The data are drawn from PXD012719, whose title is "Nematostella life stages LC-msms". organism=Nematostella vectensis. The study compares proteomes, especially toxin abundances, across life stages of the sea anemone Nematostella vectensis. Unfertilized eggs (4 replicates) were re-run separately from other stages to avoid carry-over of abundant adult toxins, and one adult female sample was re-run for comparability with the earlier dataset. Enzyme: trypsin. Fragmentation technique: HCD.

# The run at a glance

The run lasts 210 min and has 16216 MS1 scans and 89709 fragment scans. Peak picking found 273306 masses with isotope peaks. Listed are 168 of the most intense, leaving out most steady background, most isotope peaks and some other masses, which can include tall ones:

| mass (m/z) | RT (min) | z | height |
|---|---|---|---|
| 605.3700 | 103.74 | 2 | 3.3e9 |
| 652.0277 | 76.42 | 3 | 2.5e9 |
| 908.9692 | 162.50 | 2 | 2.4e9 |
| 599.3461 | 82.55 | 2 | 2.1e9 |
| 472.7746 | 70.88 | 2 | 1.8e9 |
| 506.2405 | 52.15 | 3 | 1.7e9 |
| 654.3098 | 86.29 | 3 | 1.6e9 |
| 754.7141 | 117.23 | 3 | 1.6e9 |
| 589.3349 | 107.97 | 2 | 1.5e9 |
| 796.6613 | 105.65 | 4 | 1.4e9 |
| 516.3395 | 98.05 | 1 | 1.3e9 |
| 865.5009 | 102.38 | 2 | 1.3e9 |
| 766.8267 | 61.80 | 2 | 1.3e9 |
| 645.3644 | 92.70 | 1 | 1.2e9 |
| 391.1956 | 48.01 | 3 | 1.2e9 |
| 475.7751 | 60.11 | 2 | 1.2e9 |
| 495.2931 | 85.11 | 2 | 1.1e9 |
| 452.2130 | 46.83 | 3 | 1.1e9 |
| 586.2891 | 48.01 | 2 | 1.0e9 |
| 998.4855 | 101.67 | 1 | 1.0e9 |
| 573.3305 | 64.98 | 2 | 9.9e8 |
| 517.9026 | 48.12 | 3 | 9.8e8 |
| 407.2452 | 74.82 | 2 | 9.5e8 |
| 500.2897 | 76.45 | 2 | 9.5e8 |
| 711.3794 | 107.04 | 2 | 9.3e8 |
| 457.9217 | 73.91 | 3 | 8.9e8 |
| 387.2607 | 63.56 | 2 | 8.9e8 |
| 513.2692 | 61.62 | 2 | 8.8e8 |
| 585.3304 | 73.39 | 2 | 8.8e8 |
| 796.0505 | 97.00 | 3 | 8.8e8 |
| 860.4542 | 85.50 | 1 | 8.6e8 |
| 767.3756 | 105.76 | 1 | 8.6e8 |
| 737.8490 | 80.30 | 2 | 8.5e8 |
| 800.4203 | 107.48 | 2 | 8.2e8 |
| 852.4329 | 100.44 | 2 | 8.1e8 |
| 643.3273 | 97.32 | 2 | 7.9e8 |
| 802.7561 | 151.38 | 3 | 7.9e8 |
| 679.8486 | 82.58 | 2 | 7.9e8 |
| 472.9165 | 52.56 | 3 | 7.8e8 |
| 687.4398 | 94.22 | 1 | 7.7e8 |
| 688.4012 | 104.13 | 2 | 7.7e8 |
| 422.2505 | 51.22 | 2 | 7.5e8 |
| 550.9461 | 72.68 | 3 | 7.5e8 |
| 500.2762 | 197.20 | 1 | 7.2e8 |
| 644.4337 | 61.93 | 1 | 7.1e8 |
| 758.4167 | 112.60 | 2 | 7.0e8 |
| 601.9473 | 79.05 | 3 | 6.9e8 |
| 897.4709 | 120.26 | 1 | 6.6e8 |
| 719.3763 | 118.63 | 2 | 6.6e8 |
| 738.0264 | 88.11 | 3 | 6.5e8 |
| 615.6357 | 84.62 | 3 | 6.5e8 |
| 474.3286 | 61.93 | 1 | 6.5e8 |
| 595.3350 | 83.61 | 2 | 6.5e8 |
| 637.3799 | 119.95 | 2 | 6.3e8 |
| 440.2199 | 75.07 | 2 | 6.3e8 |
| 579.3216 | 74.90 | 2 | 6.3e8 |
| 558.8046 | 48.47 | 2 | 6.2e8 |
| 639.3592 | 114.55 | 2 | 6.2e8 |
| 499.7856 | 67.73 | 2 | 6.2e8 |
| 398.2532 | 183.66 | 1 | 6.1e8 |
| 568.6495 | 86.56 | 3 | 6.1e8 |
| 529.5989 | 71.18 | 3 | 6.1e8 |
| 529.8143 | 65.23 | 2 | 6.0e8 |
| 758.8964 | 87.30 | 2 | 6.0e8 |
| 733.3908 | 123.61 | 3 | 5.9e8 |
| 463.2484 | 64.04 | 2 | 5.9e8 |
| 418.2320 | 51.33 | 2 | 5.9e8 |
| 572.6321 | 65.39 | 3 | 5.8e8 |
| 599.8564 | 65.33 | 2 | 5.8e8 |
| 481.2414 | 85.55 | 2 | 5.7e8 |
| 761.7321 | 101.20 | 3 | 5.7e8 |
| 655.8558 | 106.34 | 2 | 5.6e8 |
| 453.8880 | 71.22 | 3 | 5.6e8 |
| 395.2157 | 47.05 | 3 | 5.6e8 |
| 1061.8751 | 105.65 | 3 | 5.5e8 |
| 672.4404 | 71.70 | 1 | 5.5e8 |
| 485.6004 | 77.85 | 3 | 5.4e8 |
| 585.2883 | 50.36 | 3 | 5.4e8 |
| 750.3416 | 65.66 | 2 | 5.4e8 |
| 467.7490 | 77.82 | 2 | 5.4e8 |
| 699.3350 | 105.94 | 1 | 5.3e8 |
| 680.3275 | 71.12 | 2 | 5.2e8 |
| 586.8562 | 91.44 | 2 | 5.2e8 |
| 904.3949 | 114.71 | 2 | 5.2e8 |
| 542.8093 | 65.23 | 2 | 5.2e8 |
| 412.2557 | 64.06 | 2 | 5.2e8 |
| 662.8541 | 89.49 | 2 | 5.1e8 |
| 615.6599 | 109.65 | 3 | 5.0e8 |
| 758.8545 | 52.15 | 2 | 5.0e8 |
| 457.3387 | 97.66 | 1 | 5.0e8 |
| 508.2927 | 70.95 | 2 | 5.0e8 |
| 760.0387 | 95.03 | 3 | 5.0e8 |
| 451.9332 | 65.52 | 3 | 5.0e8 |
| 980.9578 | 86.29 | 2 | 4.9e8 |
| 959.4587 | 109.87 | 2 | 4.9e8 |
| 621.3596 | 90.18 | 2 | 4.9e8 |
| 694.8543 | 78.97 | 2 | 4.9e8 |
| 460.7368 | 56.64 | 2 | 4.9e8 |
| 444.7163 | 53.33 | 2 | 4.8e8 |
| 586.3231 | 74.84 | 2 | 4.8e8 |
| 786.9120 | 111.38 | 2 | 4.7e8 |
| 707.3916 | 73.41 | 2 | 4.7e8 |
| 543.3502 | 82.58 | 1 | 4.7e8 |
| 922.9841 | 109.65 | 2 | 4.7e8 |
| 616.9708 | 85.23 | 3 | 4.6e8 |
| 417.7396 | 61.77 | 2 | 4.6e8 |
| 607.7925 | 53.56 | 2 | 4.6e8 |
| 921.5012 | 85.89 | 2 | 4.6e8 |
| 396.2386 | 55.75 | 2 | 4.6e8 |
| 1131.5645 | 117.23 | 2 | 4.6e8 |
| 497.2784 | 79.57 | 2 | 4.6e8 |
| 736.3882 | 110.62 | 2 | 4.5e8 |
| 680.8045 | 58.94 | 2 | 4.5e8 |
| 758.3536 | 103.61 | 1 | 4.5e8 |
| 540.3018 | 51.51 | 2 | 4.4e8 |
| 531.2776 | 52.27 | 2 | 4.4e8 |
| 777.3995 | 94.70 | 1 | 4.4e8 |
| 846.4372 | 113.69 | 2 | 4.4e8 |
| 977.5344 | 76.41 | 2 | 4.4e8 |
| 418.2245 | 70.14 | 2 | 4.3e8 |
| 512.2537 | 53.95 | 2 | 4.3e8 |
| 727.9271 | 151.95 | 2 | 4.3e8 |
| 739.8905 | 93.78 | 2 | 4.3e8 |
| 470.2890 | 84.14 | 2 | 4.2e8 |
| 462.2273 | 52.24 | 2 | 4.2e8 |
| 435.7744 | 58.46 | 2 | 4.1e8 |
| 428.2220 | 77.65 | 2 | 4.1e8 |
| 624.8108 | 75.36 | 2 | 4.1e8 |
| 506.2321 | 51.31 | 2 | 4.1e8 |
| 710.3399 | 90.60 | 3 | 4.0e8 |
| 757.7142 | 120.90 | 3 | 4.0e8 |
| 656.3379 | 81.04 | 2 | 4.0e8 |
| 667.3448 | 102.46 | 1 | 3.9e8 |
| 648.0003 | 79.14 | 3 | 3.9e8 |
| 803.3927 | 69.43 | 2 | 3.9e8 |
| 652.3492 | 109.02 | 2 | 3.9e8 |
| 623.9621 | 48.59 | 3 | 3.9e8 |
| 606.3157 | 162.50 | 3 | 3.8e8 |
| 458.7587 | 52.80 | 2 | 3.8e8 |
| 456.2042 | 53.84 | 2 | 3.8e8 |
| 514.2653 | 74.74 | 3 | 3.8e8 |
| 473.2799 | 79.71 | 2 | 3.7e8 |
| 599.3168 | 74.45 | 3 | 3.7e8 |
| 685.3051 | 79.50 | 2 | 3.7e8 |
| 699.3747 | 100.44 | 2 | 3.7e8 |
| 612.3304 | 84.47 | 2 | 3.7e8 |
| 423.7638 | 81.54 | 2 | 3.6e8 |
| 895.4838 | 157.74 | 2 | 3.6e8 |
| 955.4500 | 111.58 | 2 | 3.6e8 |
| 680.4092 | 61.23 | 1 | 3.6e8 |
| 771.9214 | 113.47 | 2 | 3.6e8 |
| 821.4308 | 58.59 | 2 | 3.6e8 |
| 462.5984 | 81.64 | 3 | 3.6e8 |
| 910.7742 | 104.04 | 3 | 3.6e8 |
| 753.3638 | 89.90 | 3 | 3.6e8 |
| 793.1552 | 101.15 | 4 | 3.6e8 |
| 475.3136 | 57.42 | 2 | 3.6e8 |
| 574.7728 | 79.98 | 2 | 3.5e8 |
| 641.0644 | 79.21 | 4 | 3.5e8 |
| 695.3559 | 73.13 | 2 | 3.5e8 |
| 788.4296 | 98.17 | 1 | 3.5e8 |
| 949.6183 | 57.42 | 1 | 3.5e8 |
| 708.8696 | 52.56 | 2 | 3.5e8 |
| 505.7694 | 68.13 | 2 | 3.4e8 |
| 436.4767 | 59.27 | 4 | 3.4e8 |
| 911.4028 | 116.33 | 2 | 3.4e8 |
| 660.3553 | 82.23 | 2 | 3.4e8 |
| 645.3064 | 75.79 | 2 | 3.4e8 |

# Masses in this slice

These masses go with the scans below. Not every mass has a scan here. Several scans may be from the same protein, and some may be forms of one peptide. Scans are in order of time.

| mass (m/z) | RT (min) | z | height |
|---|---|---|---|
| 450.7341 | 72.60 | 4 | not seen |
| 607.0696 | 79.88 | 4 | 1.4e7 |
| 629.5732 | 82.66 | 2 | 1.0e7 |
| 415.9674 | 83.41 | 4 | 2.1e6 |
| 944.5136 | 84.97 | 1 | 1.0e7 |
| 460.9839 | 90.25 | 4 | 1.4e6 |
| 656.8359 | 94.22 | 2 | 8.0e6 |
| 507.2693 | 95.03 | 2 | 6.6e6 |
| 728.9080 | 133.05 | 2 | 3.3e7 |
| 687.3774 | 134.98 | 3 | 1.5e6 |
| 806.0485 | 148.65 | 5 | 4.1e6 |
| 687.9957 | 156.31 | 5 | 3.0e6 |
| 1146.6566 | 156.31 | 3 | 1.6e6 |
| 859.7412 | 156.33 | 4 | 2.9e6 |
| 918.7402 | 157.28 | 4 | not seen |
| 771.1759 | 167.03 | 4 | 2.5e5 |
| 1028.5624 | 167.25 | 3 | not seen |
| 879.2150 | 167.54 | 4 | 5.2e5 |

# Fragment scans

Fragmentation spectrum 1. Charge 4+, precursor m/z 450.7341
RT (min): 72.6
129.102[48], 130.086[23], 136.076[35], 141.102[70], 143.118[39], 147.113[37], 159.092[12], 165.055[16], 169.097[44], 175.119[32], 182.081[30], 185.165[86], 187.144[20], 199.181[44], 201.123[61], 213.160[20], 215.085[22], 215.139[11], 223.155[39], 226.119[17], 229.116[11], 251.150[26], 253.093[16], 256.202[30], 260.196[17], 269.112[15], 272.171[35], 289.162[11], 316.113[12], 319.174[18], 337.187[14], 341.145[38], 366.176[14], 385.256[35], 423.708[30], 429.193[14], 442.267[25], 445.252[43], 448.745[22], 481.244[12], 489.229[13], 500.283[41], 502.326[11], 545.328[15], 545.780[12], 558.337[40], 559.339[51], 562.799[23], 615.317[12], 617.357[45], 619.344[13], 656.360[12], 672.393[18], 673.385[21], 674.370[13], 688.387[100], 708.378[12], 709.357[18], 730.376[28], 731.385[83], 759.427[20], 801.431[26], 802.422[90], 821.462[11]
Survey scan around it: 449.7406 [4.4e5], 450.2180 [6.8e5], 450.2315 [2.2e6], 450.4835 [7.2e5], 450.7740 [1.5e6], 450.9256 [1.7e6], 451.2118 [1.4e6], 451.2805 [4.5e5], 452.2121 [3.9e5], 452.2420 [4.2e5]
Labelled peaks: 175.119 = y1; 223.155 = a2; 251.150 = b2; 272.171 = y2; 319.174 = y5++; 385.256 = y3; 423.708 = b7++; 481.244 = b4; 489.229 = b8++; 500.283 = y4; 708.378 = y6; 709.357 = b6; 821.462 = y7
Match: HIETLDHMLAHDIPR at M+2 (prob. 99%)
Source protein: Uncharacterized protein (NEMVEDRAFT_v1g158412, A7RGP8)

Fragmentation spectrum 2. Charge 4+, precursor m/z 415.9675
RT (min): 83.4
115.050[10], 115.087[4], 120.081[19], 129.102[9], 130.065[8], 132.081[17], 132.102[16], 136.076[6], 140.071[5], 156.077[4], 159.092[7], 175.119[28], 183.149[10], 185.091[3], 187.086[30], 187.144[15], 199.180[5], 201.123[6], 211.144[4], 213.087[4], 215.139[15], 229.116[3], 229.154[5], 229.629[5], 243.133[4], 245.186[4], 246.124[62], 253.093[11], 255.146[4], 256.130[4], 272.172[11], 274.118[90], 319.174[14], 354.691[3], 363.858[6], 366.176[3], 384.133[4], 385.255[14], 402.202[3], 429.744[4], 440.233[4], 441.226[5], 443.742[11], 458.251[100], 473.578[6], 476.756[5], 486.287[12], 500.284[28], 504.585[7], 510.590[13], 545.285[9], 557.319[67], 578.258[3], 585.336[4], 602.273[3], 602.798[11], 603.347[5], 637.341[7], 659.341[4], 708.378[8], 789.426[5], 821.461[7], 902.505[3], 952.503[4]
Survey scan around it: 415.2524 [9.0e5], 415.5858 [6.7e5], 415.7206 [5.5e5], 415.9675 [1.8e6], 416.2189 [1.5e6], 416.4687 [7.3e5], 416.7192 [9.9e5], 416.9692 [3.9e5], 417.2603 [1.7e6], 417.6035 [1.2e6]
Labelled peaks: 175.119 = y1; 215.139 = a2; 243.133 = b2; 255.146 = y2-NH3; 272.172 = y2; 319.174 = y5++; 354.691 = y6++; 363.858 = y9+++; 366.176 = internal LDH; 384.133 = internal DHM; 385.255 = y3; 402.202 = y10+++; 473.578 = y12+++; 476.756 = y8++; 500.284 = y4; 545.285 = y9++; 602.798 = y10++; 637.341 = y5; 659.341 = y11++; 708.378 = y6; 821.461 = y7; 952.503 = y8
Match: IETLDHMLAHDIPR (prob. 99%)
Source protein: Uncharacterized protein (NEMVEDRAFT_v1g158412, A7RGP8)

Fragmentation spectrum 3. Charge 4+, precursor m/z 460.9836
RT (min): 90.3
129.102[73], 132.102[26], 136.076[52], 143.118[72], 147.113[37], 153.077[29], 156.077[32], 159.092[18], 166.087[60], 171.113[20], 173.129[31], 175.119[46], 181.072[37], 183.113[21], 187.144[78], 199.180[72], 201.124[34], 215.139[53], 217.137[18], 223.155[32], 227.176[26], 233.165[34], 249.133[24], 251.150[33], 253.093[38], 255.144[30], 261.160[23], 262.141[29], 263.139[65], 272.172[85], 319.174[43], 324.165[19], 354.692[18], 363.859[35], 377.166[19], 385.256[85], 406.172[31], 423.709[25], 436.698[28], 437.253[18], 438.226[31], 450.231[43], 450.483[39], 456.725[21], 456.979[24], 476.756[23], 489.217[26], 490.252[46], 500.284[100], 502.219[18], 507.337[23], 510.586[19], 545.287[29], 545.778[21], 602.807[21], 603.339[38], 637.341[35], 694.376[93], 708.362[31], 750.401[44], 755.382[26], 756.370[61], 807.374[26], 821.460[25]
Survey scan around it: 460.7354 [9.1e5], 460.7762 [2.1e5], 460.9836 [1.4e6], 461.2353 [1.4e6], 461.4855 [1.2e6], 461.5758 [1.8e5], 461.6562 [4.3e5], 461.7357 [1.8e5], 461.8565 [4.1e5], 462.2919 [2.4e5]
Compared with scan 2, the neutral mass is about 180.06 Da heavier. The peaks in common include that scan's y2, y3, y4, y6++, y7, y8++, y9++ and y9+++.
Labelled peaks: 153.077 = a1; 175.119 = y1; 181.072 = b1; 255.144 = y2-NH3; 272.172 = y2; 354.692 = y6++; 363.859 = y9+++; 385.256 = y3; 456.725 = precursor-NH3++++; 456.979 = precursor-NH3++++ isotope; 476.756 = y8++; 500.284 = y4; 545.287 = y9++; 821.460 = y7
Match: [Carbamyl]-HIETLDHMLAHDIPR (prob. 85%)
Source protein: Uncharacterized protein (NEMVEDRAFT_v1g158412, A7RGP8)

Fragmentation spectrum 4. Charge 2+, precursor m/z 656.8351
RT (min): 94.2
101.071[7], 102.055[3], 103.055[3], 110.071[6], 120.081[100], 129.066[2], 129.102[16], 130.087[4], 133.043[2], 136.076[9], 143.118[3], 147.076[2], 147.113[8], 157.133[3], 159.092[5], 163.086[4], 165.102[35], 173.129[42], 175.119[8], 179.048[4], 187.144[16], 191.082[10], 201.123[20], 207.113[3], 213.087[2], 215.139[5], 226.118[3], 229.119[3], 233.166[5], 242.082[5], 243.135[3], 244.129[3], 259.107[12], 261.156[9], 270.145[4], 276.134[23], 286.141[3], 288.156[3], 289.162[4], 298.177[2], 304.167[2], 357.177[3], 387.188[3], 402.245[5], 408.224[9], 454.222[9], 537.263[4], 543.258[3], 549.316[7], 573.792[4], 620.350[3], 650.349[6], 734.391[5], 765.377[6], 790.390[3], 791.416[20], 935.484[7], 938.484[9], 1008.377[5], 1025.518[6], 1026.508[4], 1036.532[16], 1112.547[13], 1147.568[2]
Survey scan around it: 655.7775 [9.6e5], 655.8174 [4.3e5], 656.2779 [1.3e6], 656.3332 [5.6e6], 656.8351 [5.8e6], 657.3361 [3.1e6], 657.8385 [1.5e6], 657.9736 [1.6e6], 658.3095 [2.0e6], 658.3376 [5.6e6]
Labelled peaks: 120.081 = Imm-F; 173.129 = a2; 175.119 = y1; 201.123 = b2; 270.145 = b3-H2O; 288.156 = b3; 289.162 = y2; 357.177 = b4-H2O; 402.245 = y3; 549.316 = y4; 620.350 = y5; 734.391 = y6; 791.416 = y7; 938.484 = y8; 1025.518 = y9; 1112.547 = y10
Match: SLSSFGNAFLNR (prob. 99%)
Source protein: Uncharacterized protein (NEMVEDRAFT_v1g158412, A7RGP8)

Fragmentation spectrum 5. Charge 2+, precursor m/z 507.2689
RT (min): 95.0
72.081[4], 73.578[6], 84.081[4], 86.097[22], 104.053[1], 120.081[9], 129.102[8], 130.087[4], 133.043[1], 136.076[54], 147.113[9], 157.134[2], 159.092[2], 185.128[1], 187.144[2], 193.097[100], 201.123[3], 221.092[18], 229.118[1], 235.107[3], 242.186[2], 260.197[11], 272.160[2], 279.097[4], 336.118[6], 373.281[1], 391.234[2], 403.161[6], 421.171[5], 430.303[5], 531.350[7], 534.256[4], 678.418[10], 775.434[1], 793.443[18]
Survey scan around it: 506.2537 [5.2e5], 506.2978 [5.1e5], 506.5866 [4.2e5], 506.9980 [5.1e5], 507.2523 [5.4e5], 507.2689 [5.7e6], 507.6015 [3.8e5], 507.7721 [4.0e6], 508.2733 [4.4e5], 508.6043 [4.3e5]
Labelled peaks: 84.081 = Imm-K-NH3; 86.097 = Imm-L/I; 120.081 = Imm-F; 129.102 = y1-H2O; 130.087 = y1-NH3; 136.076 = Imm-Y; 147.113 = y1; 193.097 = a2; 221.092 = b2; 242.186 = y2-H2O; 260.197 = y2; 272.160 = internal TGI; 279.097 = internal YD; 336.118 = b3; 373.281 = y3; 421.171 = internal DFTG; 430.303 = y4; 531.350 = y5; 678.418 = y6; 775.434 = y7-H2O; 793.443 = y7
Match: GYDFTGILK (prob. 99%)
Source protein: Uncharacterized protein (NEMVEDRAFT_v1g158412, A7RGP8)

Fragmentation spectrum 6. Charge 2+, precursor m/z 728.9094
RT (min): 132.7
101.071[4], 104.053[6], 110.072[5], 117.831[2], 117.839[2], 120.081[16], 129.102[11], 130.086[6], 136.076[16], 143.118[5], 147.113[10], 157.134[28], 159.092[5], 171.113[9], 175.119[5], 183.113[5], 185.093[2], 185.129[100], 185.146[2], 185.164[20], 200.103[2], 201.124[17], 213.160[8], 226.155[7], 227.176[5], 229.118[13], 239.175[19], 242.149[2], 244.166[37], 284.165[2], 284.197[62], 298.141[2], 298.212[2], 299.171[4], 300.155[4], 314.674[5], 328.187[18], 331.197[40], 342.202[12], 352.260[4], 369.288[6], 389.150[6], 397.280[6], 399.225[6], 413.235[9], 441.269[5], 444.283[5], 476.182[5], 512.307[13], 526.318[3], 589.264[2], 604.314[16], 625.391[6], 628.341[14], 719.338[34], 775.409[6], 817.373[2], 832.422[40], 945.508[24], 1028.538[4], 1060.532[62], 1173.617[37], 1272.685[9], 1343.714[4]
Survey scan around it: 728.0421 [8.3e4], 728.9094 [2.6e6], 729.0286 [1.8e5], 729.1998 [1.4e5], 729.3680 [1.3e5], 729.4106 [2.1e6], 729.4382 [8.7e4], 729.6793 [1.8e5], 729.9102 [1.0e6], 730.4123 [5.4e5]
Labelled peaks: -
Match: none found

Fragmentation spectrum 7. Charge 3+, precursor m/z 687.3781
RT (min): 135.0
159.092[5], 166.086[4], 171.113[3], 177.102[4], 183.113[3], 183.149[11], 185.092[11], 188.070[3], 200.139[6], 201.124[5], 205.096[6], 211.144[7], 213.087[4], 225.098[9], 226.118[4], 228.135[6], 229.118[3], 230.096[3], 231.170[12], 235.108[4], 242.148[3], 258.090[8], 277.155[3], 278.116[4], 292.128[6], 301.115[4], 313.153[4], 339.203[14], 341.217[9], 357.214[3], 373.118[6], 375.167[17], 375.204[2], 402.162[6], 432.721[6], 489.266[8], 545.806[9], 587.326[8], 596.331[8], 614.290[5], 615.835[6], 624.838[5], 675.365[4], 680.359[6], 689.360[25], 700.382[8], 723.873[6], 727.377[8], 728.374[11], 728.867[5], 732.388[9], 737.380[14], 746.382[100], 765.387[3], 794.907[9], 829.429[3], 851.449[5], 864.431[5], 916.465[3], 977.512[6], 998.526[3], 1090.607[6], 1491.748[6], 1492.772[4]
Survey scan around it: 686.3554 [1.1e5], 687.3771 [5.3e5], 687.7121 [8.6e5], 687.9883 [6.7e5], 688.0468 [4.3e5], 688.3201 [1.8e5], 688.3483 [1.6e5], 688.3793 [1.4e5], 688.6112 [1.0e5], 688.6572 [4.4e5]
Labelled peaks: 183.149 = internal PL-CO; 200.139 = internal QV-CO; 211.144 = internal PL; 225.098 = b2; 228.135 = internal QV; 231.170 = y2; 235.108 = internal SF; 242.148 = internal LQ; 301.115 = internal GEN; 339.203 = internal PLQ; 341.217 = y3-H2O; 402.162 = internal TGEN; 432.721 = b7++; 489.266 = b8++; 545.806 = b9++; 587.326 = b10-H2O++; 596.331 = b10++; 614.290 = b5; 615.835 = b11-H2O++; 624.838 = b11++; 680.359 = b12-H2O++; 689.360 = b12++; 727.377 = b6; 737.380 = b13-H2O++; 746.382 = b13++; 794.907 = b14++; 851.449 = b15++; 864.431 = b7; 977.512 = b8; 1090.607 = b9; 1491.748 = b13
Match: HSFEIIHLLTGENPLQVL (prob. 99%)
Source protein: Small ribosomal subunit protein uS7 domain-containing protein (NEMVEDRAFT_v1g160743, A7RMZ3)

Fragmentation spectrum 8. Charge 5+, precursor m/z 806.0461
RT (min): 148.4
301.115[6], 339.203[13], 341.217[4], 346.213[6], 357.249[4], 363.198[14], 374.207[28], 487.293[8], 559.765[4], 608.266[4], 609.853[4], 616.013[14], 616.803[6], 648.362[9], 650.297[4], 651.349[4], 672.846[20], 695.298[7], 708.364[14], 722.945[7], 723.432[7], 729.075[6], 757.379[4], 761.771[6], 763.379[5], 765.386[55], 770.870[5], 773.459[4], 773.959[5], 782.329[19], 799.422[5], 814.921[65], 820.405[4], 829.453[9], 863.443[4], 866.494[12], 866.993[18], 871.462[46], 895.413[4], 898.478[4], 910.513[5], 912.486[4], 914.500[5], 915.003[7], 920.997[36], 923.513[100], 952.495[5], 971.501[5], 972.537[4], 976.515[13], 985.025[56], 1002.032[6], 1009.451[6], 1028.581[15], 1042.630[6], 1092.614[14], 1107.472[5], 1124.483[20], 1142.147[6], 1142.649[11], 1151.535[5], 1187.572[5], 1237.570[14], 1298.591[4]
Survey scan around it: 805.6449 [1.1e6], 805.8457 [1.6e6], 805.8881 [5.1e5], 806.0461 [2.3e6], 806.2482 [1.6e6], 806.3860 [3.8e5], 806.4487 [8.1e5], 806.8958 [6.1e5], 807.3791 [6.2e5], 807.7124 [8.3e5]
Labelled peaks: 301.115 = internal GEN; 339.203 = internal PLQ; 341.217 = internal LQV; 363.198 = y3; 559.765 = y10++; 609.853 = b10++; 616.013 = b16+++; 648.362 = b17+++; 672.846 = y12++; 708.364 = y13++; 761.771 = b20+++; 765.386 = y14++; 773.459 = b13++; 773.959 = b13++ isotope; 814.921 = y15++; 866.494 = b15++; 866.993 = b15++ isotope; 871.462 = y16++; 898.478 = y25+++; 912.486 = y17-NH3++; 914.500 = b16-H2O++; 915.003 = b16-NH3++; 920.997 = y17++; 923.513 = b16++; 976.515 = y18-NH3++; 985.025 = y18++; 1028.581 = b18++; 1092.614 = b19++; 1142.147 = b20++; 1142.649 = b20++ isotope
Match: IIKHSFEIIHLLTGENPLQVLVNAIINSGPREDSTR at M+2 (prob. 90%)
Source protein: Small ribosomal subunit protein uS7 domain-containing protein (NEMVEDRAFT_v1g160743, A7RMZ3)

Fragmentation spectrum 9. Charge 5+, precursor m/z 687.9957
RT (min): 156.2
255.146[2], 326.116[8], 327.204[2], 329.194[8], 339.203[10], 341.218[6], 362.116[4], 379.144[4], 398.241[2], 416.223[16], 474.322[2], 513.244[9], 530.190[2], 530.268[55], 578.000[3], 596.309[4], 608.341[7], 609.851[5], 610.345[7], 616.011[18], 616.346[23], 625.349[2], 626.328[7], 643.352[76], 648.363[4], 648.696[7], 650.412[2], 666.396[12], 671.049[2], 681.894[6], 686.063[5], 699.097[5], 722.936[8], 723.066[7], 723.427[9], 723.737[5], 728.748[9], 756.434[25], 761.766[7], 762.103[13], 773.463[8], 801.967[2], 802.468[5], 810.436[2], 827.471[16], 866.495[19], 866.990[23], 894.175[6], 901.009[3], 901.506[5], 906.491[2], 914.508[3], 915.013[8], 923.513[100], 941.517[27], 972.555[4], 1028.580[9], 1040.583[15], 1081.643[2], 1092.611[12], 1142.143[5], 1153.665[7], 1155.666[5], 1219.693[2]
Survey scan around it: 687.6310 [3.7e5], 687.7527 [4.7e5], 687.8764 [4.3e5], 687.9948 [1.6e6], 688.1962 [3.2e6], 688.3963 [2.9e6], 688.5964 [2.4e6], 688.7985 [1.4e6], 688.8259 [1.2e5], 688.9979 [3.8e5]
Labelled peaks: 255.146 = y2-NH3; 327.204 = internal LVN; 329.194 = y3; 339.203 = internal PLQ; 341.218 = internal LQV; 398.241 = internal LVNA; 416.223 = y4; 474.322 = b4-H2O; 513.244 = y5-NH3; 530.268 = y5; 578.000 = b15+++; 609.851 = b10++; 616.011 = b16+++; 616.346 = b16+++ isotope; 625.349 = y6-H2O; 626.328 = y6-NH3; 643.352 = y6; 648.363 = b17+++; 648.696 = b17+++ isotope; 666.396 = b11++; 681.894 = y13-H2O++; 686.063 = b18+++; 722.936 = b12++; 728.748 = b19+++; 756.434 = y7; 761.766 = b20+++; 762.103 = b20+++ isotope; 773.463 = b13++; 801.967 = b14++; 810.436 = y8-NH3; 827.471 = y8; 866.495 = b15++; 866.990 = b15++ isotope; 894.175 = b24+++; 914.508 = b16-H2O++; 915.013 = b16-NH3++; 923.513 = b16++; 941.517 = y9; 1028.580 = b18++; 1040.583 = y10; 1081.643 = b9; 1092.611 = b19++; 1142.143 = b20++; 1153.665 = y11
Match: IIKHSFEIIHLLTGENPLQVLVNAIINSGPR (prob. 99%)
Source protein: Small ribosomal subunit protein uS7 domain-containing protein (NEMVEDRAFT_v1g160743, A7RMZ3)

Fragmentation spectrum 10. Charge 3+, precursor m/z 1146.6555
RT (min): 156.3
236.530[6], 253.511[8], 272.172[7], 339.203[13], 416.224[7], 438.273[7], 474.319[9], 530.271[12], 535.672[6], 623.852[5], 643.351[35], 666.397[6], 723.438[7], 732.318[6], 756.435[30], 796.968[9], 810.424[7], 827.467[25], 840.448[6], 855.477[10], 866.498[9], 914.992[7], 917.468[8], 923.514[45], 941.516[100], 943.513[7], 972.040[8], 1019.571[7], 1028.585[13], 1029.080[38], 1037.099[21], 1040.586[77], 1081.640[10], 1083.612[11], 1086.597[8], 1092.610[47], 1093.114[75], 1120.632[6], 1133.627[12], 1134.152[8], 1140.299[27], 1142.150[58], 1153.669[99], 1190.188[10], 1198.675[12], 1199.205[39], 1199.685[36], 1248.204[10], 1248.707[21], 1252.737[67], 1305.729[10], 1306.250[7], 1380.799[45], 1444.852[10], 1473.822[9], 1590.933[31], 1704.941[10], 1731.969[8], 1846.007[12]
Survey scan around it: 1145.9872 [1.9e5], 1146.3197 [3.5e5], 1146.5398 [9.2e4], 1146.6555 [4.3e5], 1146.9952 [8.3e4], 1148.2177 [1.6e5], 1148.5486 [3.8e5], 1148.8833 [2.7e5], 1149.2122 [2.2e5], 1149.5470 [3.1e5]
Labelled peaks: 272.172 = y2; 339.203 = internal PLQ; 416.224 = y4; 438.273 = internal PLQV; 474.319 = b4-H2O; 530.271 = y5; 643.351 = y6; 666.397 = b11++; 756.435 = y7; 827.467 = y8; 855.477 = b7; 866.498 = b15++; 914.992 = b16-NH3++; 923.514 = b16++; 941.516 = y9; 972.040 = b17++; 1019.571 = b18-H2O++; 1028.585 = b18++; 1029.080 = b18++ isotope; 1040.586 = y10; 1081.640 = b9; 1083.612 = b19-H2O++; 1092.610 = b19++; 1093.114 = b19++ isotope; 1133.627 = b20-NH3++; 1140.299 = precursor-NH3+++; 1142.150 = b20++; 1153.669 = y11; 1190.188 = b21-NH3++; 1198.675 = b21++; 1252.737 = y12; 1380.799 = y13; 1444.852 = b12; 1590.933 = y15; 1731.969 = b15; 1846.007 = b16
Match: IIKHSFEIIHLLTGENPLQVLVNAIINSGPR at M+2 (prob. 99%)
Source protein: Small ribosomal subunit protein uS7 domain-containing protein (NEMVEDRAFT_v1g160743, A7RMZ3)

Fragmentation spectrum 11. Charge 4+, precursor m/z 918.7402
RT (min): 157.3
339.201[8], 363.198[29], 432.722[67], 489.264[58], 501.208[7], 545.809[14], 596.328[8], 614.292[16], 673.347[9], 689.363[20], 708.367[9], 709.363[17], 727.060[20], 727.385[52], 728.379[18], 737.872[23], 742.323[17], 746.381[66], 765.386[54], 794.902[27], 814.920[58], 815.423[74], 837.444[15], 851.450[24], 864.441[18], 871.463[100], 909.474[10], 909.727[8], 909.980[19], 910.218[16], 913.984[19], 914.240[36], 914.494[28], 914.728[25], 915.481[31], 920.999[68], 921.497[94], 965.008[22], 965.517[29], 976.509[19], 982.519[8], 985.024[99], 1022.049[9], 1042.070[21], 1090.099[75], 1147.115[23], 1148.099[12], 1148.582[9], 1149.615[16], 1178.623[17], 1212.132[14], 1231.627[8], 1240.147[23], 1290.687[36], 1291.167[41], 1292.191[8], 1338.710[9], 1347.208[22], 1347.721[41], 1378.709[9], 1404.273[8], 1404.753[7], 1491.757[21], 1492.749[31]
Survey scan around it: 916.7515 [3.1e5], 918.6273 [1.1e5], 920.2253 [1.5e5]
Labelled peaks: 339.201 = internal PLQ; 363.198 = y3; 432.722 = b7++; 489.264 = b8++; 501.208 = b4; 545.809 = b9++; 596.328 = b10++; 614.292 = b5; 689.363 = b12++; 708.367 = y13++; 709.363 = b6-H2O; 727.060 = y20+++; 727.385 = b6; 737.872 = b13-NH3++; 746.381 = b13++; 765.386 = y14++; 794.902 = b14++; 814.920 = y15++; 815.423 = y15++ isotope; 851.450 = b15++; 864.441 = b7; 871.463 = y16++; 913.984 = precursor-NH3++++; 914.240 = precursor-NH3++++ isotope; 914.494 = precursor-NH3++++ 2nd isotope; 915.481 = b16++; 920.999 = y17++; 921.497 = y17++ isotope; 965.008 = b17++; 965.517 = b17++ isotope; 976.509 = y18-NH3++; 985.024 = y18++; 1090.099 = y20++; 1147.115 = y21++; 1240.147 = y23++; 1290.687 = y24++; 1338.710 = y25-NH3++; 1347.208 = y25++; 1491.757 = b13; 1492.749 = b13 isotope
Match: HSFEIIHLLTGENPLQVLVNAIINSGPREDSTR at M+2 (prob. 99%)
Source protein: Small ribosomal subunit protein uS7 domain-containing protein (NEMVEDRAFT_v1g160743, A7RMZ3)

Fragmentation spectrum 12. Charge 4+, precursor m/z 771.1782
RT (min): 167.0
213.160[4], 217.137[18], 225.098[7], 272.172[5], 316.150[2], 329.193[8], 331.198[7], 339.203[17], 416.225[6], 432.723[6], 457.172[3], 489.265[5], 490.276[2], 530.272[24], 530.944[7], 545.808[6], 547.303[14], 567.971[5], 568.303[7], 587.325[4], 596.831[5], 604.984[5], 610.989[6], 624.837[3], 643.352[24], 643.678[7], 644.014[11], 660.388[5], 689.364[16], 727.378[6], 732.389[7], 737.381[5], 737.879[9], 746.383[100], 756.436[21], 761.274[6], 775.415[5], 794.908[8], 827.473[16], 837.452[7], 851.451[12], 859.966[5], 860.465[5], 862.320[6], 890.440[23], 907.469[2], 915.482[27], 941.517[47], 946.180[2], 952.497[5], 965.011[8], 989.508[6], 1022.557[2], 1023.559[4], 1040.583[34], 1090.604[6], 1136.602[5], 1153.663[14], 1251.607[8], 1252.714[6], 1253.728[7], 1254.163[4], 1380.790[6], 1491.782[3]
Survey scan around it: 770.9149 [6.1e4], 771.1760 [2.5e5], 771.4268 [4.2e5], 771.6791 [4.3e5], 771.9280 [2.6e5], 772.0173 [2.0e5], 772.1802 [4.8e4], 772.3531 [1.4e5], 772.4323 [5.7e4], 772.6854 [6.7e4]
Compared with scan 9, the neutral mass is about 354.26 Da lighter. Recurring here: scan 9's y4, y5, y6, y7, y8, y9, y10 and y11. Shifted by that mass, divided by the ion's charge: scan 9's b9 to 727.378 (b6 here), b10++ to 432.723 (b7++ here), b11++ to 489.265 (b8++ here), b12++ to 545.808 (b9++ here), b14++ to 624.837 (b11++ here).
Labelled peaks: 213.160 = internal VL; 225.098 = b2; 272.172 = y2; 329.193 = y3; 339.203 = internal PLQ; 416.225 = y4; 432.723 = b7++; 489.265 = b8++; 530.272 = y5; 545.808 = b9++; 567.971 = b15+++; 568.303 = b15+++ isotope; 587.325 = b10-H2O++; 624.837 = b11++; 643.352 = y6; 643.678 = b17+++; 644.014 = b17+++ isotope; 689.364 = b12++; 727.378 = b6; 737.381 = b13-H2O++; 746.383 = b13++; 756.436 = y7; 794.908 = b14++; 827.473 = y8; 851.451 = b15++; 915.482 = b16++; 941.517 = y9; 965.011 = b17++; 1023.559 = y10-NH3; 1040.583 = y10; 1090.604 = b9; 1153.663 = y11; 1380.790 = y13
Match: HSFEIIHLLTGENPLQVLVNAIINSGPR (prob. 99%)
Source protein: Small ribosomal subunit protein uS7 domain-containing protein (NEMVEDRAFT_v1g160743, A7RMZ3)

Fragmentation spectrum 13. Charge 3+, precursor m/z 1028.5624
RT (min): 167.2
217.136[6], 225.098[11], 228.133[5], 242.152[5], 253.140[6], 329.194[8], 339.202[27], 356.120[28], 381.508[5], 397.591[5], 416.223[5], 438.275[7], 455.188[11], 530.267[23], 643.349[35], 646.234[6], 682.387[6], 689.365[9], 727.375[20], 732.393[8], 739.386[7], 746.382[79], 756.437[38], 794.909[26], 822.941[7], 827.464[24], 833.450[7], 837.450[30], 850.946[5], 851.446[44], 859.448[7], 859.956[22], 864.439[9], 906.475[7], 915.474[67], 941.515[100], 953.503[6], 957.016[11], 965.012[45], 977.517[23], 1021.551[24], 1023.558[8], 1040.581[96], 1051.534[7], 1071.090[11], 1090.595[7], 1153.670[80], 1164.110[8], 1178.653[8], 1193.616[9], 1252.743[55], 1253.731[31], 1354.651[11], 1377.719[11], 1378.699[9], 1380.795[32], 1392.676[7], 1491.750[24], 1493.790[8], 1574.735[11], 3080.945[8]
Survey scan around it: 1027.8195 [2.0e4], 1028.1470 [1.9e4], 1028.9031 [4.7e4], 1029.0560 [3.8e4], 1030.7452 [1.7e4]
Labelled peaks: 225.098 = b2; 228.133 = internal QV; 242.152 = internal LQ; 329.194 = y3; 339.202 = internal PLQ; 416.223 = y4; 530.267 = y5; 643.349 = y6; 682.387 = y13-NH3++; 689.365 = b12++; 727.375 = b6; 746.382 = b13++; 756.437 = y7; 794.909 = b14++; 827.464 = y8; 851.446 = b15++; 864.439 = b7; 906.475 = b16-H2O++; 915.474 = b16++; 941.515 = y9; 965.012 = b17++; 977.517 = b8; 1021.551 = b18++; 1023.558 = y10-NH3; 1040.581 = y10; 1071.090 = b19++; 1090.595 = b9; 1153.670 = y11; 1252.743 = y12; 1377.719 = b12; 1380.795 = y13; 1491.750 = b13
Match: HSFEIIHLLTGENPLQVLVNAIINSGPR at M+2 (prob. 99%)
Source protein: Small ribosomal subunit protein uS7 domain-containing protein (NEMVEDRAFT_v1g160743, A7RMZ3)

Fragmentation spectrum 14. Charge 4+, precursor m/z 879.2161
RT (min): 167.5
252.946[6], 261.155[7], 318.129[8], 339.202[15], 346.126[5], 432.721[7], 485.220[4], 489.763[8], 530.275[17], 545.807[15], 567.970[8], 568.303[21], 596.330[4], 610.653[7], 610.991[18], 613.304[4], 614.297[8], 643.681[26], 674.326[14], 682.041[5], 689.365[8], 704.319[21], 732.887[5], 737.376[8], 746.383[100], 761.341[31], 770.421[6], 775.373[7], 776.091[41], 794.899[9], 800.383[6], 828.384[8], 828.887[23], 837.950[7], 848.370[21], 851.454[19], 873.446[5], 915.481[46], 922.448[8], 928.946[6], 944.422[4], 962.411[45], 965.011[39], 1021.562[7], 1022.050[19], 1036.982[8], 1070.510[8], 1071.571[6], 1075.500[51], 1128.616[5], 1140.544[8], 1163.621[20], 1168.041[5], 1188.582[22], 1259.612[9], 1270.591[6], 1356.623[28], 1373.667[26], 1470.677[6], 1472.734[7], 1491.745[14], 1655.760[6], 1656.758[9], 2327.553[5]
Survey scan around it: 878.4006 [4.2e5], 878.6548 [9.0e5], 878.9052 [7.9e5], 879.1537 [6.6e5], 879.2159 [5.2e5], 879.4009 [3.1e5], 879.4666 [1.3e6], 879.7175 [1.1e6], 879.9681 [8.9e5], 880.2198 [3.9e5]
Compared with scan 12, the neutral mass is about 432.15 Da heavier. Shared peaks include that scan's b12++, b13++, b14++, b15++, b15+++, b16++, b17++ and b17+++. Moved by the same mass: scan 12's y2 to 704.319 (y6 here), y3 to 761.341 (y7 here), y4 to 848.370 (y8 here), y5 to 962.411 (y9 here), y6 to 1075.500 (y10 here).
Labelled peaks: 339.202 = internal PLQ; 432.721 = b7++; 530.275 = b14+++; 545.807 = b9++; 567.970 = b15+++; 596.330 = b10++; 610.653 = b16+++; 614.297 = b5; 643.681 = b17+++; 689.365 = b12++; 704.319 = y6; 737.376 = b13-H2O++; 746.383 = b13++; 761.341 = y7; 776.091 = b21+++; 794.899 = b14++; 848.370 = y8; 851.454 = b15++; 915.481 = b16++; 944.422 = y9-H2O; 962.411 = y9; 965.011 = b17++; 1021.562 = b18++; 1075.500 = y10; 1163.621 = b21++; 1188.582 = y11; 1259.612 = y12; 1356.623 = y13-NH3; 1373.667 = y13; 1472.734 = y14; 1491.745 = b13
Match: HSFEIIHLLTGENPLQVLVNAIINSGPREDST (prob. 99%)
Source protein: Small ribosomal subunit protein uS7 domain-containing protein (NEMVEDRAFT_v1g160743, A7RMZ3)

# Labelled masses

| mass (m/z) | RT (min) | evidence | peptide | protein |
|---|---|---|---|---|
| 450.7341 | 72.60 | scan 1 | HIETLDHMLAHDIPR at M+2 | Uncharacterized protein (A7RGP8) |
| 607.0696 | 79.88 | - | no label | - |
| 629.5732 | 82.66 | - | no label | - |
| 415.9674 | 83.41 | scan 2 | IETLDHMLAHDIPR | Uncharacterized protein (A7RGP8) |
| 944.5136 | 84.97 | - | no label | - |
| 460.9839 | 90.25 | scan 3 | [Carbamyl]-HIETLDHMLAHDIPR | Uncharacterized protein (A7RGP8) |
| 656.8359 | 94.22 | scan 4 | SLSSFGNAFLNR | Uncharacterized protein (A7RGP8) |
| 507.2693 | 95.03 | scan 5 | GYDFTGILK | Uncharacterized protein (A7RGP8) |
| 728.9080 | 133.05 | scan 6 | no label | - |
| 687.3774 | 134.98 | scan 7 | HSFEIIHLLTGENPLQVL | Small ribosomal subunit protein uS7 domain-containing protein (A7RMZ3) |
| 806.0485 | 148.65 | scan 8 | IIKHSFEIIHLLTGENPLQVLVNAIINSGPREDSTR at M+2 | Small ribosomal subunit protein uS7 domain-containing protein (A7RMZ3) |
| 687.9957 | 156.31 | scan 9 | IIKHSFEIIHLLTGENPLQVLVNAIINSGPR | Small ribosomal subunit protein uS7 domain-containing protein (A7RMZ3) |
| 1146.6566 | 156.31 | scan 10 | IIKHSFEIIHLLTGENPLQVLVNAIINSGPR at M+2 | Small ribosomal subunit protein uS7 domain-containing protein (A7RMZ3) |
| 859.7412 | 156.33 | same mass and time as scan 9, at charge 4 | IIKHSFEIIHLLTGENPLQVLVNAIINSGPR | Small ribosomal subunit protein uS7 domain-containing protein (A7RMZ3) |
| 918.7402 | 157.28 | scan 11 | HSFEIIHLLTGENPLQVLVNAIINSGPREDSTR at M+2 | Small ribosomal subunit protein uS7 domain-containing protein (A7RMZ3) |
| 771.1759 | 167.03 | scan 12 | HSFEIIHLLTGENPLQVLVNAIINSGPR | Small ribosomal subunit protein uS7 domain-containing protein (A7RMZ3) |
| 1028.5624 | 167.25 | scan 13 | HSFEIIHLLTGENPLQVLVNAIINSGPR at M+2 | Small ribosomal subunit protein uS7 domain-containing protein (A7RMZ3) |
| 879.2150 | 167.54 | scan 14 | HSFEIIHLLTGENPLQVLVNAIINSGPREDST | Small ribosomal subunit protein uS7 domain-containing protein (A7RMZ3) |

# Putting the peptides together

- Scans 1, 2, 3, 4 and 5: 4 peptides of Uncharacterized protein (NEMVEDRAFT_v1g158412, A7RGP8). These scans cover residues 124-135, 168-176 and 378-392 of its 546 residues.
- Scans 7, 8, 9, 10, 11, 12, 13 and 14: 6 peptides of Small ribosomal subunit protein uS7 domain-containing protein (NEMVEDRAFT_v1g160743, A7RMZ3). These scans cover residues 97-132 of its 209 residues.